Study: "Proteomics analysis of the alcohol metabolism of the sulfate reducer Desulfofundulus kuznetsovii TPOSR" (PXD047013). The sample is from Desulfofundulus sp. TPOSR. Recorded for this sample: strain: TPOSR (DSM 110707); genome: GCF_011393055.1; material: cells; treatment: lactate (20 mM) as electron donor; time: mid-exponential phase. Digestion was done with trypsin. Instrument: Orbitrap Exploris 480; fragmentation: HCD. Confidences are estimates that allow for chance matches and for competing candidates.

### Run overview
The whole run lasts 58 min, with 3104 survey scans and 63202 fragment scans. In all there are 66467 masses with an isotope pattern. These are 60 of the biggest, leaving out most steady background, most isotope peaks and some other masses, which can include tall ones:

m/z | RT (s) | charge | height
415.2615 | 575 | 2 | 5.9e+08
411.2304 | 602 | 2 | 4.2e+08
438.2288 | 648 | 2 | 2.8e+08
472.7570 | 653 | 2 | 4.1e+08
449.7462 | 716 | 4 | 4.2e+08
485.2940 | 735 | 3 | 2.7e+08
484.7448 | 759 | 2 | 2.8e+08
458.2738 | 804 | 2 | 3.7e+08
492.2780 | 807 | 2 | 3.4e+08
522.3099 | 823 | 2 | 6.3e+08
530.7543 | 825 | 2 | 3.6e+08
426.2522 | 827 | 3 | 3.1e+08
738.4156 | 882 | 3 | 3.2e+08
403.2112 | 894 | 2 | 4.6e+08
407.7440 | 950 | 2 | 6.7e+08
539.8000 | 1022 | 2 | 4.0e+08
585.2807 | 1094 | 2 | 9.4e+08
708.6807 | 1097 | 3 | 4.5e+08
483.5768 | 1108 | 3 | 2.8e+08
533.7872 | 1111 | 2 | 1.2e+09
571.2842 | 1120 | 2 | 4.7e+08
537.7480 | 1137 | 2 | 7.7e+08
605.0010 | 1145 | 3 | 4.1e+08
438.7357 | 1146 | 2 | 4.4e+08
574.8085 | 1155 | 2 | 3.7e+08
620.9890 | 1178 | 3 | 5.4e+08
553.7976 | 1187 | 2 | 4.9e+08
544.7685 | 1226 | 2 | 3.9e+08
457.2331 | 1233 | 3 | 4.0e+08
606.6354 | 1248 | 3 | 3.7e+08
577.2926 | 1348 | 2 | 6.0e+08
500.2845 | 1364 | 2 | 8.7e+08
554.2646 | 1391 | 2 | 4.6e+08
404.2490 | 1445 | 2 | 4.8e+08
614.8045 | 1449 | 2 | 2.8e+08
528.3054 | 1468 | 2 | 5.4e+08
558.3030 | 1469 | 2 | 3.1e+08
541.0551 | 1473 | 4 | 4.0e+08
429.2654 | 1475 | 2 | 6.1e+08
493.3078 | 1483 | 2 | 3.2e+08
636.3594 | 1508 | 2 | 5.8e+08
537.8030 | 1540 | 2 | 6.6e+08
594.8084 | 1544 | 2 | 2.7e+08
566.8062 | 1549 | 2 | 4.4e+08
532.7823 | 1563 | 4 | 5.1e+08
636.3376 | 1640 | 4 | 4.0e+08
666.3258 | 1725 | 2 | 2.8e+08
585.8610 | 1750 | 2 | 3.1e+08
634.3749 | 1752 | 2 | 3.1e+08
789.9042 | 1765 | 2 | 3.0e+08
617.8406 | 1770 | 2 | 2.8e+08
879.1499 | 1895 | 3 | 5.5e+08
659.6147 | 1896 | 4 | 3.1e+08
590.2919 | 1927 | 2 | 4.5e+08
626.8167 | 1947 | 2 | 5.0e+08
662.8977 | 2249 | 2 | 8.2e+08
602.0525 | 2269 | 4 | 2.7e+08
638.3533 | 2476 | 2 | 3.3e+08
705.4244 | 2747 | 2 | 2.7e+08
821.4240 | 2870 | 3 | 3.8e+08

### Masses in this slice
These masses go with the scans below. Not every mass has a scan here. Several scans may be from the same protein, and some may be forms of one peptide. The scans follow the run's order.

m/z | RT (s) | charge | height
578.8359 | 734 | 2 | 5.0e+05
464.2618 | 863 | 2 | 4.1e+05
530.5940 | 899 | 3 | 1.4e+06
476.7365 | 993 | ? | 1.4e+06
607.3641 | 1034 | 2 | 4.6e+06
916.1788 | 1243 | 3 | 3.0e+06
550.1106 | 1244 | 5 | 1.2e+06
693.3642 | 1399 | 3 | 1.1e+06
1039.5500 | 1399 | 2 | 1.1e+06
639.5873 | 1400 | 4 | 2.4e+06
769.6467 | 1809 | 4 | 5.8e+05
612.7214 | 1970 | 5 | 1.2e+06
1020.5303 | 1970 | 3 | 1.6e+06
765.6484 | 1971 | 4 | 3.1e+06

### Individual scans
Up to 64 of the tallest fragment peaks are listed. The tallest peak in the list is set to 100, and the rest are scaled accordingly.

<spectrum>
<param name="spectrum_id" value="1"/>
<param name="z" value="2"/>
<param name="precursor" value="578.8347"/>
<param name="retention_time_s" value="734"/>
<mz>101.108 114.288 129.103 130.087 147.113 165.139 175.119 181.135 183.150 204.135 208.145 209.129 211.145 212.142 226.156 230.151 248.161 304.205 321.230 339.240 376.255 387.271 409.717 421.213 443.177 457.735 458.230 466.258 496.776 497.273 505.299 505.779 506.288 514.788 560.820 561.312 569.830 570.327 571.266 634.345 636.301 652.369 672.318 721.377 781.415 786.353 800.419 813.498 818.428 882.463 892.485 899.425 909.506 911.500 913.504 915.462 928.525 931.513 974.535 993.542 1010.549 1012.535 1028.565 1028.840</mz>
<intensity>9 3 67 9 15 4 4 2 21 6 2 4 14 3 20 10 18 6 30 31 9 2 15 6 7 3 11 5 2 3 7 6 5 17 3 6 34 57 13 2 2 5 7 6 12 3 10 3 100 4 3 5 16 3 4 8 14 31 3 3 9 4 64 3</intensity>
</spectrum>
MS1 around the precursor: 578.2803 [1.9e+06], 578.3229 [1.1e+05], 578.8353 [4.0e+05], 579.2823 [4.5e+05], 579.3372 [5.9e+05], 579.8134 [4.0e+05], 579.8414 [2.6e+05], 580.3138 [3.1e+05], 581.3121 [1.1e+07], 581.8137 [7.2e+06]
Proposed peptides:
1) KPLPSEEKTK [0.99]
Annotated peaks: 147.113 is y1; 248.161 is y2; 376.255 is y3; 505.299 is y4; 634.345 is y5; 721.377 is y6; 818.428 is y7; 409.717 is y7 2+; 931.513 is y8; 466.258 is y8 2+; 1028.565 is y9; 514.788 is y9 2+; 226.156 is b2; 339.240 is b3; 652.369 is b6; 781.415 is b7; 909.506 is b8; 1010.549 is b9; 505.779 is b9 2+; 129.103 is y1-H2O; 130.087 is y1-NH3; 230.151 is y2-H2O; 800.419 is y7-H2O; 913.504 is y8-H2O; 208.145 is b2-H2O; 209.129 is b2-NH3; 321.230 is b3-H2O; 892.485 is b8-NH3; 496.776 is b9-H2O 2+; 497.273 is b9-NH3 2+; 101.108 is a1; 569.830 is parent-H2O 2+; 570.327 is parent-NH3 2+; 183.150 is PL-CO internal; 211.145 is PL internal; 443.177 is PSEE internal; 672.318 is PSEEKT internal

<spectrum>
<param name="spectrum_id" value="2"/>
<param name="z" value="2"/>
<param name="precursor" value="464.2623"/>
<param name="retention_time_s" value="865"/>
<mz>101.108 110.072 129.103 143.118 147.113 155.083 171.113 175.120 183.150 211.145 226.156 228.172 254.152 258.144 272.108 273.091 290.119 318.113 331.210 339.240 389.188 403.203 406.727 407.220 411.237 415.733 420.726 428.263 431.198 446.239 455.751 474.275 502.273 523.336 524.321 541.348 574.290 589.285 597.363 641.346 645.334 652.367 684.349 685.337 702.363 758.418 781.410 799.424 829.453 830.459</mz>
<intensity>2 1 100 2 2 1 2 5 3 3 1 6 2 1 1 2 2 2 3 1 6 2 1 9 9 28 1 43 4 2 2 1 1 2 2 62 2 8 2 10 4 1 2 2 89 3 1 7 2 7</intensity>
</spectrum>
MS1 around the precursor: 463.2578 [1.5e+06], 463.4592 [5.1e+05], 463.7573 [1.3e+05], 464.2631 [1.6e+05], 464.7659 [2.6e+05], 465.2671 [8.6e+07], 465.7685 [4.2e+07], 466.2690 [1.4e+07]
Compared with scan 1, this peptide measures about 229.14 Da lighter. Recurring here: scan 1's b2, b3, b6, b7 and y1. Shifted by that mass: scan 1's y7 to 589.285 (y5 here), y8 to 702.363 (y6 here), y9 to 799.424 (y7 here).
Proposed peptides:
1) KPLPSEEK [0.98]
Annotated peaks: 147.113 is y1; 589.285 is y5; 702.363 is y6; 799.424 is y7; 226.156 is b2; 339.240 is b3; 652.367 is b6; 781.410 is b7; 129.103 is y1-H2O; 258.144 is y2-H2O; 685.337 is y6-NH3; 101.108 is a1; 455.751 is parent-NH3 2+

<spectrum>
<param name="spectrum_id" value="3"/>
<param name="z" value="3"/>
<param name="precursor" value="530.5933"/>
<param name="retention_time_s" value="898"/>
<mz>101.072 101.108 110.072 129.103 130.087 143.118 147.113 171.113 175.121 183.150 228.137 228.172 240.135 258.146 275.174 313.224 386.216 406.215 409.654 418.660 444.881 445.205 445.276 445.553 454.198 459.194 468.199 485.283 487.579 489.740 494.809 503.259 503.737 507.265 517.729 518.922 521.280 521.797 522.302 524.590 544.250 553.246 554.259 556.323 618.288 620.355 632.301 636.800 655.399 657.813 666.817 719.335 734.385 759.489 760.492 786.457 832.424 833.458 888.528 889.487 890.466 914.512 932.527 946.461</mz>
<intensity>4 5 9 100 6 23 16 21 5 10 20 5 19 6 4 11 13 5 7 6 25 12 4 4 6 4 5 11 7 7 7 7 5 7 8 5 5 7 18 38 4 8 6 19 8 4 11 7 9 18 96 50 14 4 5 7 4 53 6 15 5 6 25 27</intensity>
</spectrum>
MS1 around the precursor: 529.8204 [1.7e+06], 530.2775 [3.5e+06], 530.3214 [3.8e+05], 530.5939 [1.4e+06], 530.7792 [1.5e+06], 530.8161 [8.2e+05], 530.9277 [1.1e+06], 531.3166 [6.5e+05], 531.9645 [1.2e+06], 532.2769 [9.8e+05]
Proposed peptides:
1) EKPQEGEVVAVGPGR, carrying a calcium ion in place of two protons (+37.947 Da) at an undetermined site [0.90]
Annotated peaks: 175.121 is y1; 386.216 is y4; 485.283 is y5; 556.323 is y6; 655.399 is y7; 489.740 is y10 2+; 554.259 is y11 2+; 618.288 is y12 2+; 666.817 is y13 2+; 444.881 is y13 3+; 487.579 is y14 3+; 258.146 is b2; 418.660 is b7 2+; 468.199 is b8 2+; 517.729 is b9 2+; 553.246 is b10 2+; 657.813 is y13-H2O 2+; 240.135 is b2-H2O; 409.654 is b7-H2O 2+; 459.194 is b8-H2O 2+; 524.590 is parent-H2O 3+; 228.137 is AVG internal; 101.072 is imm Q; 101.108 is imm K

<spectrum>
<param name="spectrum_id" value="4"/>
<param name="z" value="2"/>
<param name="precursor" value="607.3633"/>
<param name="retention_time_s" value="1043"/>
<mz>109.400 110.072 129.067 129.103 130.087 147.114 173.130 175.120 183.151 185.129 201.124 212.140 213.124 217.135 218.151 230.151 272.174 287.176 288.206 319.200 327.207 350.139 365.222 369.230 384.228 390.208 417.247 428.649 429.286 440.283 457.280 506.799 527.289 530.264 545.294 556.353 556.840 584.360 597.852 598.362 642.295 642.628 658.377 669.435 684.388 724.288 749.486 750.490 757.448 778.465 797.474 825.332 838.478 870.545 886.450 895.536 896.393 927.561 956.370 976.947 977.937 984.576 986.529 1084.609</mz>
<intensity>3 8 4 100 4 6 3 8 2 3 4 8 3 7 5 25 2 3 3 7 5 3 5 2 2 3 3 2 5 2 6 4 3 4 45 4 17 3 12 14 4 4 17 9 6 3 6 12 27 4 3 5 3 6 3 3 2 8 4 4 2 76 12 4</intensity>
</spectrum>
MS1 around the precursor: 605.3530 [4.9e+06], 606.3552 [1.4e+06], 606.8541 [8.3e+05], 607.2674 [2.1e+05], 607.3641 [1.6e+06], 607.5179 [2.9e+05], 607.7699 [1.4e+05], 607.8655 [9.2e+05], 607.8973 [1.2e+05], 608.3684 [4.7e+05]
Proposed peptides:
1) TKGGIVLPETAK [0.99]
Annotated peaks: 147.114 is y1; 218.151 is y2; 319.200 is y3; 545.294 is y5; 658.377 is y6; 757.448 is y7; 870.545 is y8; 927.561 is y9; 984.576 is y10; 556.840 is y11 2+; 230.151 is b2; 287.176 is b3; 457.280 is b5; 556.353 is b6; 669.435 is b7; 895.536 is b9; 129.103 is y1-H2O; 130.087 is y1-NH3; 201.124 is y2-NH3; 527.289 is y5-H2O; 212.140 is b2-H2O; 213.124 is b2-NH3; 429.286 is a5; 598.362 is parent-H2O 2+; 327.207 is GGIV internal

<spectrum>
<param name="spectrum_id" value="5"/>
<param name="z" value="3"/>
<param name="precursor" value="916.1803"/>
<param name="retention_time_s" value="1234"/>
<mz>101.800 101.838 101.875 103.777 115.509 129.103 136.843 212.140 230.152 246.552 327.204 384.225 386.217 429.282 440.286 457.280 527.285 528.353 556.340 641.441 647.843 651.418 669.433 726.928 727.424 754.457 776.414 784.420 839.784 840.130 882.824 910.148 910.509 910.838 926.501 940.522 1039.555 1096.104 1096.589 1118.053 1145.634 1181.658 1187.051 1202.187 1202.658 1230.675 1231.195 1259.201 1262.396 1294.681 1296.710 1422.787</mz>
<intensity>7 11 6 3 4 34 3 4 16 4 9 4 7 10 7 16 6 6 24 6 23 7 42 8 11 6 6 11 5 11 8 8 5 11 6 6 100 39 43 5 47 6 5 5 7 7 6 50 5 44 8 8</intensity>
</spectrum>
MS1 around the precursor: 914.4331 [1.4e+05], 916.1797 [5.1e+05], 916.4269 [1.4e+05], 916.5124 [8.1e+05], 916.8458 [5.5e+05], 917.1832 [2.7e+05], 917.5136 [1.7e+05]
Against scan 4, the neutral mass is about 1532.81 Da heavier. Shared peaks include that scan's b2, b5, b6 and b7.
Proposed peptides:
1) TKGGIVLPETAKEKPQEGEVVAVGPGR [0.99]
Annotated peaks: 386.217 is y4; 754.457 is y8; 940.522 is y10; 1294.681 is y13; 647.843 is y13 2+; 1422.787 is y14; 776.414 is y15 2+; 926.501 is y18 2+; 1039.555 is y20 2+; 1145.634 is y22 2+; 1202.187 is y23 2+; 1230.675 is y24 2+; 1259.201 is y25 2+; 230.152 is b2; 457.280 is b5; 556.340 is b6; 669.433 is b7; 726.928 is b14 2+; 1096.104 is b21 2+; 212.140 is b2-H2O; 651.418 is b7-H2O; 429.282 is a5; 528.353 is a6; 641.441 is a7; 910.509 is parent-NH3 3+; 327.204 is GGIV internal; 527.285 is PETAK internal; 727.424 is b14 2+ 13C; 910.838 is parent-NH3 3+ 13C

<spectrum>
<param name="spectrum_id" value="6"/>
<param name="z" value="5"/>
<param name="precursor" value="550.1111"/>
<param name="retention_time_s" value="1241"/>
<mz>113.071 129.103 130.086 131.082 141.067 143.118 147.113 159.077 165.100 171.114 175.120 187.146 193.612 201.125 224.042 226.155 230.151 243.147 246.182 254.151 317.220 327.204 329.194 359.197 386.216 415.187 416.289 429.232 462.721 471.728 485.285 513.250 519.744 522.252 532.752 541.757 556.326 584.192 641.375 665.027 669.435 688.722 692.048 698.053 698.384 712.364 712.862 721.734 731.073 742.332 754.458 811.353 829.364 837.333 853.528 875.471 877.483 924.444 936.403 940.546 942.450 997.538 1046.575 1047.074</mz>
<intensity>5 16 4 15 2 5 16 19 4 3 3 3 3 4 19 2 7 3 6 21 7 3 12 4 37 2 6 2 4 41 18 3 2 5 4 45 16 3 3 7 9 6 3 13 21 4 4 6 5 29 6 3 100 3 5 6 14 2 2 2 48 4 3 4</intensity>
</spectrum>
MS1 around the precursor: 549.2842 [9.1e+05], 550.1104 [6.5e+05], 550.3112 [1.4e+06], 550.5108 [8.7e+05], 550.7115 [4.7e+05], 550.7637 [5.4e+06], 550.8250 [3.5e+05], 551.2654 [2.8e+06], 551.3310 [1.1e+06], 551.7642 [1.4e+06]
The same neutral mass as scan 5, in a different charge state and at about the same time. Shared peaks include scan 5's b2, b7, y4 and y8.
Proposed peptides:
1) TKGGIVLPETAKEKPQEGEVVAVGPGR [0.90]
Annotated peaks: 175.120 is y1; 329.194 is y3; 165.100 is y3 2+; 386.216 is y4; 193.612 is y4 2+; 485.285 is y5; 243.147 is y5 2+; 556.326 is y6; 754.458 is y8; 230.151 is b2; 669.435 is b7; 665.027 is b19 3+; 1046.575 is b20 2+; 698.053 is b20 3+; 731.073 is b21 3+; 254.151 is VGP internal; 327.204 is GGIV internal; 415.187 is EGEV internal; 698.384 is b20 3+ 13C; 1047.074 is b20 2+ 13C

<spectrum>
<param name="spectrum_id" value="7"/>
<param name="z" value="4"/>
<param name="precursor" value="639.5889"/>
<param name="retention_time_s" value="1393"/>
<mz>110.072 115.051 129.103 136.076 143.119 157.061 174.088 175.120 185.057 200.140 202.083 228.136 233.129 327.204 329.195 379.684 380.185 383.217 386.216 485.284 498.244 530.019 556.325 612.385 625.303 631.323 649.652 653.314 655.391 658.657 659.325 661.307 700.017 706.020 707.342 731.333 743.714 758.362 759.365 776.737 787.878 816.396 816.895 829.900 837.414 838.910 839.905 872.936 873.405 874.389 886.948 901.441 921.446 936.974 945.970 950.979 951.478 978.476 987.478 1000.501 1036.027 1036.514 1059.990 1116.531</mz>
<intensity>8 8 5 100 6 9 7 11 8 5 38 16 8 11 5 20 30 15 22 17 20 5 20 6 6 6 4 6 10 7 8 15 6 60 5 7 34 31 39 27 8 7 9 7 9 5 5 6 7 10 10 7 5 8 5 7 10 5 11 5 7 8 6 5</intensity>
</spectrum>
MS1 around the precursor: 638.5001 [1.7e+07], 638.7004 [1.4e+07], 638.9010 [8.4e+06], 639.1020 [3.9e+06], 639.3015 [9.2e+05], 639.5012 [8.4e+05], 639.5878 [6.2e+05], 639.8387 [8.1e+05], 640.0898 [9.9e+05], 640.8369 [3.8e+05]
Compared with scan 6, the neutral mass is about 191.19 Da lighter. The peaks in common include that scan's y1, y3, y4, y5 and y6. Moved by the same mass, divided by the ion's charge: scan 6's b20 2+ to 950.979 (b18 2+ here).
Proposed peptides:
1) GGIVLPETAKEKPQEGEVVAVGPGR + a potassium ion in place of a proton (+37.956 Da) (site open) [0.90]
Annotated peaks: 175.120 is y1; 329.195 is y3; 386.216 is y4; 485.284 is y5; 556.325 is y6; 655.391 is y7; 921.446 is y9; 978.476 is y10; 706.020 is y20 3+; 743.714 is y21 3+; 776.737 is y22 3+; 115.051 is b2; 228.136 is b3; 327.204 is b4; 901.441 is b17 2+; 950.979 is b18 2+; 1000.501 is b19 2+; 1036.027 is b20 2+; 936.974 is y18-NH3 2+; 200.140 is a3; 951.478 is b18 2+ 13C

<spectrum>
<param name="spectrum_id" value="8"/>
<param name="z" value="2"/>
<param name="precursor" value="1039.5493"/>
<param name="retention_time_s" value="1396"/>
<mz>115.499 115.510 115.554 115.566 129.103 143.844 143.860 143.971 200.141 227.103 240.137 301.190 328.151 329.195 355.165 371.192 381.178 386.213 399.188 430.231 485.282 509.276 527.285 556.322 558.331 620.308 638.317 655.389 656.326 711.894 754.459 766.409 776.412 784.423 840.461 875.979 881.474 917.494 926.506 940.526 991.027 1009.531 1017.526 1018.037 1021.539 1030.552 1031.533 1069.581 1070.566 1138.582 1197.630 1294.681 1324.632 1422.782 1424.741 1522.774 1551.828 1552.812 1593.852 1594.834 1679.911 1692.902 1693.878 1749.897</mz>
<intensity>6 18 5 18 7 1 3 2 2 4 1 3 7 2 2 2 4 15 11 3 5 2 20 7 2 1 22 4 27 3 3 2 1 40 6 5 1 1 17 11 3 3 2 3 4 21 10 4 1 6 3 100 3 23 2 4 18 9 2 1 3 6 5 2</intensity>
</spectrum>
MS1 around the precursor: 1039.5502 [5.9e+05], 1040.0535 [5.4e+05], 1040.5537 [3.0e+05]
Compared with scan 5, this peptide measures about 668.44 Da lighter. The peaks in common include scan 5's y4, y8, y10, y13, y14, y15 2+ and y18 2+.
Proposed peptides:
1) PETAKEKPQEGEVVAVGPGR [0.99]
Annotated peaks: 329.195 is y3; 386.213 is y4; 485.282 is y5; 556.322 is y6; 655.389 is y7; 754.459 is y8; 940.526 is y10; 1069.581 is y11; 1197.630 is y12; 1294.681 is y13; 1422.782 is y14; 711.894 is y14 2+; 1551.828 is y15; 776.412 is y15 2+; 1679.911 is y16; 840.461 is y16 2+; 875.979 is y17 2+; 926.506 is y18 2+; 991.027 is y19 2+; 227.103 is b2; 328.151 is b3; 399.188 is b4; 527.285 is b5; 656.326 is b6; 784.423 is b7; 881.474 is b8; 1009.531 is b9; 1138.582 is b10; 1324.632 is b12; 1522.774 is b14; 1692.902 is b16; 1749.897 is b17; 917.494 is y18-H2O 2+; 381.178 is b4-H2O; 509.276 is b5-H2O; 638.317 is b6-H2O; 766.409 is b7-H2O; 371.192 is a4; 1030.552 is parent-H2O 2+; 200.141 is AK internal; 301.190 is TAK internal; 355.165 is PQE internal; 430.231 is ETAK internal

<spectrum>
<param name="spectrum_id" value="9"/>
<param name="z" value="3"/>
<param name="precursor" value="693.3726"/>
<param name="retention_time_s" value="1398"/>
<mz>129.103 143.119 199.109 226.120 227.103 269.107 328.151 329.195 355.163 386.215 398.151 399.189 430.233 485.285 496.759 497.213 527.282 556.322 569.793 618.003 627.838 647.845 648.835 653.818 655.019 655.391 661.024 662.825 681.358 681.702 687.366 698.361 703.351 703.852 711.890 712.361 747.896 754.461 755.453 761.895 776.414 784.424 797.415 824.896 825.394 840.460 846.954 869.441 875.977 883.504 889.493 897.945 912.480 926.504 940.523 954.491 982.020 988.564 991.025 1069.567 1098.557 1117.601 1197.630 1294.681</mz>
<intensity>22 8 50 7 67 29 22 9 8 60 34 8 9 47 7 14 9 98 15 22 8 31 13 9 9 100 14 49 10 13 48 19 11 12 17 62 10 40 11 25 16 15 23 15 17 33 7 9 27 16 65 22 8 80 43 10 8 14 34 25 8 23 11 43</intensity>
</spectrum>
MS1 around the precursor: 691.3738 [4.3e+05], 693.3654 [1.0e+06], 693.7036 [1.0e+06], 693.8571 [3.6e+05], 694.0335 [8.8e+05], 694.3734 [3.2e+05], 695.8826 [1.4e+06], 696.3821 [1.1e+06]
The same neutral mass as scan 8, in a different charge state and at about the same time. The peaks in common include scan 8's y12, y13, y14 2+, y15 2+, y16 2+, y17 2+, y18 2+ and y19 2+.
Proposed peptides:
1) PETAKEKPQEGEVVAVGPGR [0.99]
Annotated peaks: 329.195 is y3; 386.215 is y4; 485.285 is y5; 556.322 is y6; 655.391 is y7; 754.461 is y8; 883.504 is y9; 940.523 is y10; 1069.567 is y11; 1197.630 is y12; 1294.681 is y13; 647.845 is y13 2+; 711.890 is y14 2+; 776.414 is y15 2+; 840.460 is y16 2+; 875.977 is y17 2+; 926.504 is y18 2+; 618.003 is y18 3+; 991.025 is y19 2+; 661.024 is y19 3+; 227.103 is b2; 328.151 is b3; 399.189 is b4; 527.282 is b5; 784.424 is b7; 569.793 is b10 2+; 662.825 is b12 2+; 712.361 is b13 2+; 761.895 is b14 2+; 797.415 is b15 2+; 846.954 is b16 2+; 982.020 is y19-H2O 2+; 496.759 is b9-NH3 2+; 653.818 is b12-H2O 2+; 703.351 is b13-H2O 2+; 703.852 is b13-NH3 2+; 199.109 is a2; 687.366 is parent-H2O 3+; 226.120 is PQ internal; 355.163 is PQE internal; 430.233 is ETAK internal

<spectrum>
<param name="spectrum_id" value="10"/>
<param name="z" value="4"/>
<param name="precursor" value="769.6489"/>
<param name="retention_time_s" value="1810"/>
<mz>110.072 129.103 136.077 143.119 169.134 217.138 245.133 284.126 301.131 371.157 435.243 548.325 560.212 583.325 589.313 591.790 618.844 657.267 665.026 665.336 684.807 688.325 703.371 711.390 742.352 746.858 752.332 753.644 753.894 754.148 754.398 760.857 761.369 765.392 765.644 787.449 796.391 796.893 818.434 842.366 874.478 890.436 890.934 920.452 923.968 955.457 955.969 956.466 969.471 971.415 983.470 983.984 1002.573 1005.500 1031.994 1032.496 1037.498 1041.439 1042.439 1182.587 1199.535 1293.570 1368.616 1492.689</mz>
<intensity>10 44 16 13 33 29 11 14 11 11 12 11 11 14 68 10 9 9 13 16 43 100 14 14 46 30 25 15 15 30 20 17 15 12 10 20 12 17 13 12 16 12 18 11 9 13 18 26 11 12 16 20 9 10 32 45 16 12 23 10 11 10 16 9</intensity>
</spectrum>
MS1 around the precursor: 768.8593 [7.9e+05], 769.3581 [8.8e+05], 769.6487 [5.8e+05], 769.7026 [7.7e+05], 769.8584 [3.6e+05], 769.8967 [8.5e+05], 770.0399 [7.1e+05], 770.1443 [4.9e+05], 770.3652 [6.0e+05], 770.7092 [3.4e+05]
Proposed peptides:
1) VGDRVLFSKYAGNEVKIDDEEYLIM[Oxidation]R [0.90]
Annotated peaks: 435.243 is y3; 548.325 is y4; 711.390 is y5; 969.471 is y7; 1199.535 is y9; 920.452 is y15 2+; 955.969 is y16 2+; 1037.498 is y17 2+; 787.449 is b7; 874.478 is b8; 1002.573 is b9; 583.325 is b10 2+; 618.844 is b11 2+; 818.434 is b15 2+; 923.968 is y16-CH4SO 2+; 1005.500 is y17-CH4SO 2+; 129.103 is a2; 753.644 is parent-CH4SO 4+; 765.392 is parent-NH3 4+; 136.077 is imm Y; 753.894 is parent-CH4SO 4+ 13C; 754.148 is parent-CH4SO 4+ 13C2; 754.398 is parent-CH4SO 4+ 13C3; 765.644 is parent-NH3 4+ 13C; 956.466 is y16 2+ 13C

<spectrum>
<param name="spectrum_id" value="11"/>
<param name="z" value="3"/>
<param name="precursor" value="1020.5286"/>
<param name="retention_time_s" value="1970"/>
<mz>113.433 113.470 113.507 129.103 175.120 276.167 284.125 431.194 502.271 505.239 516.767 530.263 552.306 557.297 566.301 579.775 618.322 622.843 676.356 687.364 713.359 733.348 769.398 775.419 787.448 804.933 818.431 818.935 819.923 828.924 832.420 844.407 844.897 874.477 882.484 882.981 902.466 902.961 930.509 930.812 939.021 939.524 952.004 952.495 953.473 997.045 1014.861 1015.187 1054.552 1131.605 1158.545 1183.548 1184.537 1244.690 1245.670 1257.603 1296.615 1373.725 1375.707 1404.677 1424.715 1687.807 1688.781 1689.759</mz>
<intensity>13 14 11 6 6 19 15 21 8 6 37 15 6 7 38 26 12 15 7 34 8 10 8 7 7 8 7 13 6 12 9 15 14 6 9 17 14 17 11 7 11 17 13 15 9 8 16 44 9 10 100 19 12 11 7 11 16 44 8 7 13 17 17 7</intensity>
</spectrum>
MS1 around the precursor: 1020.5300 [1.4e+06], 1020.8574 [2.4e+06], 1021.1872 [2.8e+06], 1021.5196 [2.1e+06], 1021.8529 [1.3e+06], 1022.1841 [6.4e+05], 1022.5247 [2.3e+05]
Against scan 10, the neutral mass is about 16.00 Da lighter. The peaks in common include that scan's b7, b8 and b15 2+. Shifted by that mass: scan 10's y7 to 953.473, y9 to 1183.548.
Proposed peptides:
1) VGDRVLFSKYAGNEVKIDDEEYLIMR [0.90]
Annotated peaks: 175.120 is y1; 953.473 is y7; 1183.548 is y9; 1296.615 is y10; 1424.715 is y11; 787.448 is b7; 874.477 is b8; 818.431 is b15 2+; 882.484 is b16 2+; 939.021 is b17 2+; 930.509 is b17-NH3 2+; 129.103 is a2; 1014.861 is parent-NH3 3+; 818.935 is b15 2+ 13C; 882.981 is b16 2+ 13C; 939.524 is b17 2+ 13C; 1015.187 is parent-NH3 3+ 13C
Probably mixed in: EGRHPVVEQVLEPGEFVPNDVDLGGDTR/3 at m/z 1020.85, with 276.167 is y2; 505.239 is y5; 618.322 is y6; 676.356 is b6; 733.348 is y7; 775.419 is b7; 832.420 is y8; 1158.545 is y11; 1257.603 is y12; 1373.725 is b12; 1404.677 is y13; 1687.807 is y16

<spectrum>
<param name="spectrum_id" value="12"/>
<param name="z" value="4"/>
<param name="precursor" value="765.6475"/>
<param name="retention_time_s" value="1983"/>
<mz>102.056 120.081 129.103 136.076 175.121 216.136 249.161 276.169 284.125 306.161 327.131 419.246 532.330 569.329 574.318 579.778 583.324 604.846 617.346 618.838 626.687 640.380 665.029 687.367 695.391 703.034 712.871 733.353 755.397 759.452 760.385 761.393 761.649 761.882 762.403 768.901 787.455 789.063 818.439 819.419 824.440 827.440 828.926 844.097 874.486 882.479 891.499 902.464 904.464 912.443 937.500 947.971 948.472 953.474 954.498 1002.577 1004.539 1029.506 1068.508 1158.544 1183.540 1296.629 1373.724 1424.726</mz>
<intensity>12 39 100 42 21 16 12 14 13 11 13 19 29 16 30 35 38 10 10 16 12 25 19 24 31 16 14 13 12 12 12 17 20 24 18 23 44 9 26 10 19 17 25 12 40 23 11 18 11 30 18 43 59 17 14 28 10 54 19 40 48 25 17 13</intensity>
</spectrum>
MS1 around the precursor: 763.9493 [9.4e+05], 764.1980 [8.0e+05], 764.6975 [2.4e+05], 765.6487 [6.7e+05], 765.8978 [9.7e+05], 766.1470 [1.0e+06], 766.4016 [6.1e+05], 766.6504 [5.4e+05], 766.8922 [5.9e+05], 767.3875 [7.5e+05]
Same neutral mass as scan 11, in a different charge state and at about the same time. Shared peaks include scan 11's b8, b15 2+, b16 2+, y1, y7, y9, y10 and y11.
Proposed peptides:
1) VGDRVLFSKYAGNEVKIDDEEYLIMR [0.99]
Annotated peaks: 175.121 is y1; 306.161 is y2; 419.246 is y3; 532.330 is y4; 695.391 is y5; 824.440 is y6; 953.474 is y7; 1068.508 is y8; 1183.540 is y9; 1296.629 is y10; 1424.726 is y11; 712.871 is y11 2+; 762.403 is y12 2+; 912.443 is y15 2+; 947.971 is y16 2+; 1029.506 is y17 2+; 640.380 is b6; 787.455 is b7; 874.486 is b8; 1002.577 is b9; 583.324 is b10 2+; 618.838 is b11 2+; 768.901 is b14 2+; 818.439 is b15 2+; 882.479 is b16 2+; 703.034 is b19 3+; 789.063 is b21 3+; 574.318 is b10-H2O 2+; 760.385 is b14-NH3 2+; 129.103 is a2; 759.452 is a7; 761.393 is parent-NH3 4+; 216.136 is SK internal; 102.056 is imm E; 120.081 is imm F; 136.076 is imm Y; 761.649 is parent-NH3 4+ 13C; 948.472 is y16 2+ 13C

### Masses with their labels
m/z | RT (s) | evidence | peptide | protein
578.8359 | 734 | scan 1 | KPLPSEEKTK | groES
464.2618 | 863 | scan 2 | KPLPSEEK | groES
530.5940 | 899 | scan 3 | EKPQEGEVVAVGPGR, carrying a calcium ion in place of two protons (+37.947 Da) at an undetermined site | groES
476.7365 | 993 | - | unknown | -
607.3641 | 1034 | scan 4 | TKGGIVLPETAK | groES
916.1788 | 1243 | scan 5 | TKGGIVLPETAKEKPQEGEVVAVGPGR | groES
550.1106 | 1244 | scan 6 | TKGGIVLPETAKEKPQEGEVVAVGPGR | groES
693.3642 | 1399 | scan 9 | PETAKEKPQEGEVVAVGPGR | groES
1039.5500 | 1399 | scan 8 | PETAKEKPQEGEVVAVGPGR | groES
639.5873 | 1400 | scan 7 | GGIVLPETAKEKPQEGEVVAVGPGR + a potassium ion in place of a proton (+37.956 Da) (site open) | groES
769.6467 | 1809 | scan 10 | VGDRVLFSKYAGNEVKIDDEEYLIM[Oxidation]R | groES
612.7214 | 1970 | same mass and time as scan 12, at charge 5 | VGDRVLFSKYAGNEVKIDDEEYLIMR | groES
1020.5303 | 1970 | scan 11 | VGDRVLFSKYAGNEVKIDDEEYLIMR | groES
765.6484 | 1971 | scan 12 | VGDRVLFSKYAGNEVKIDDEEYLIMR | groES

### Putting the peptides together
- Scans 1, 2, 3, 4, 5, 6, 7, 8, 9, 10, 11 and 12: 8 peptides of Co-chaperonin GroES (groES, A0A1M6E6F8, Desulfofundulus thermosubterraneus). These scans cover residues 13-47 and 61-86 of its 96 residues.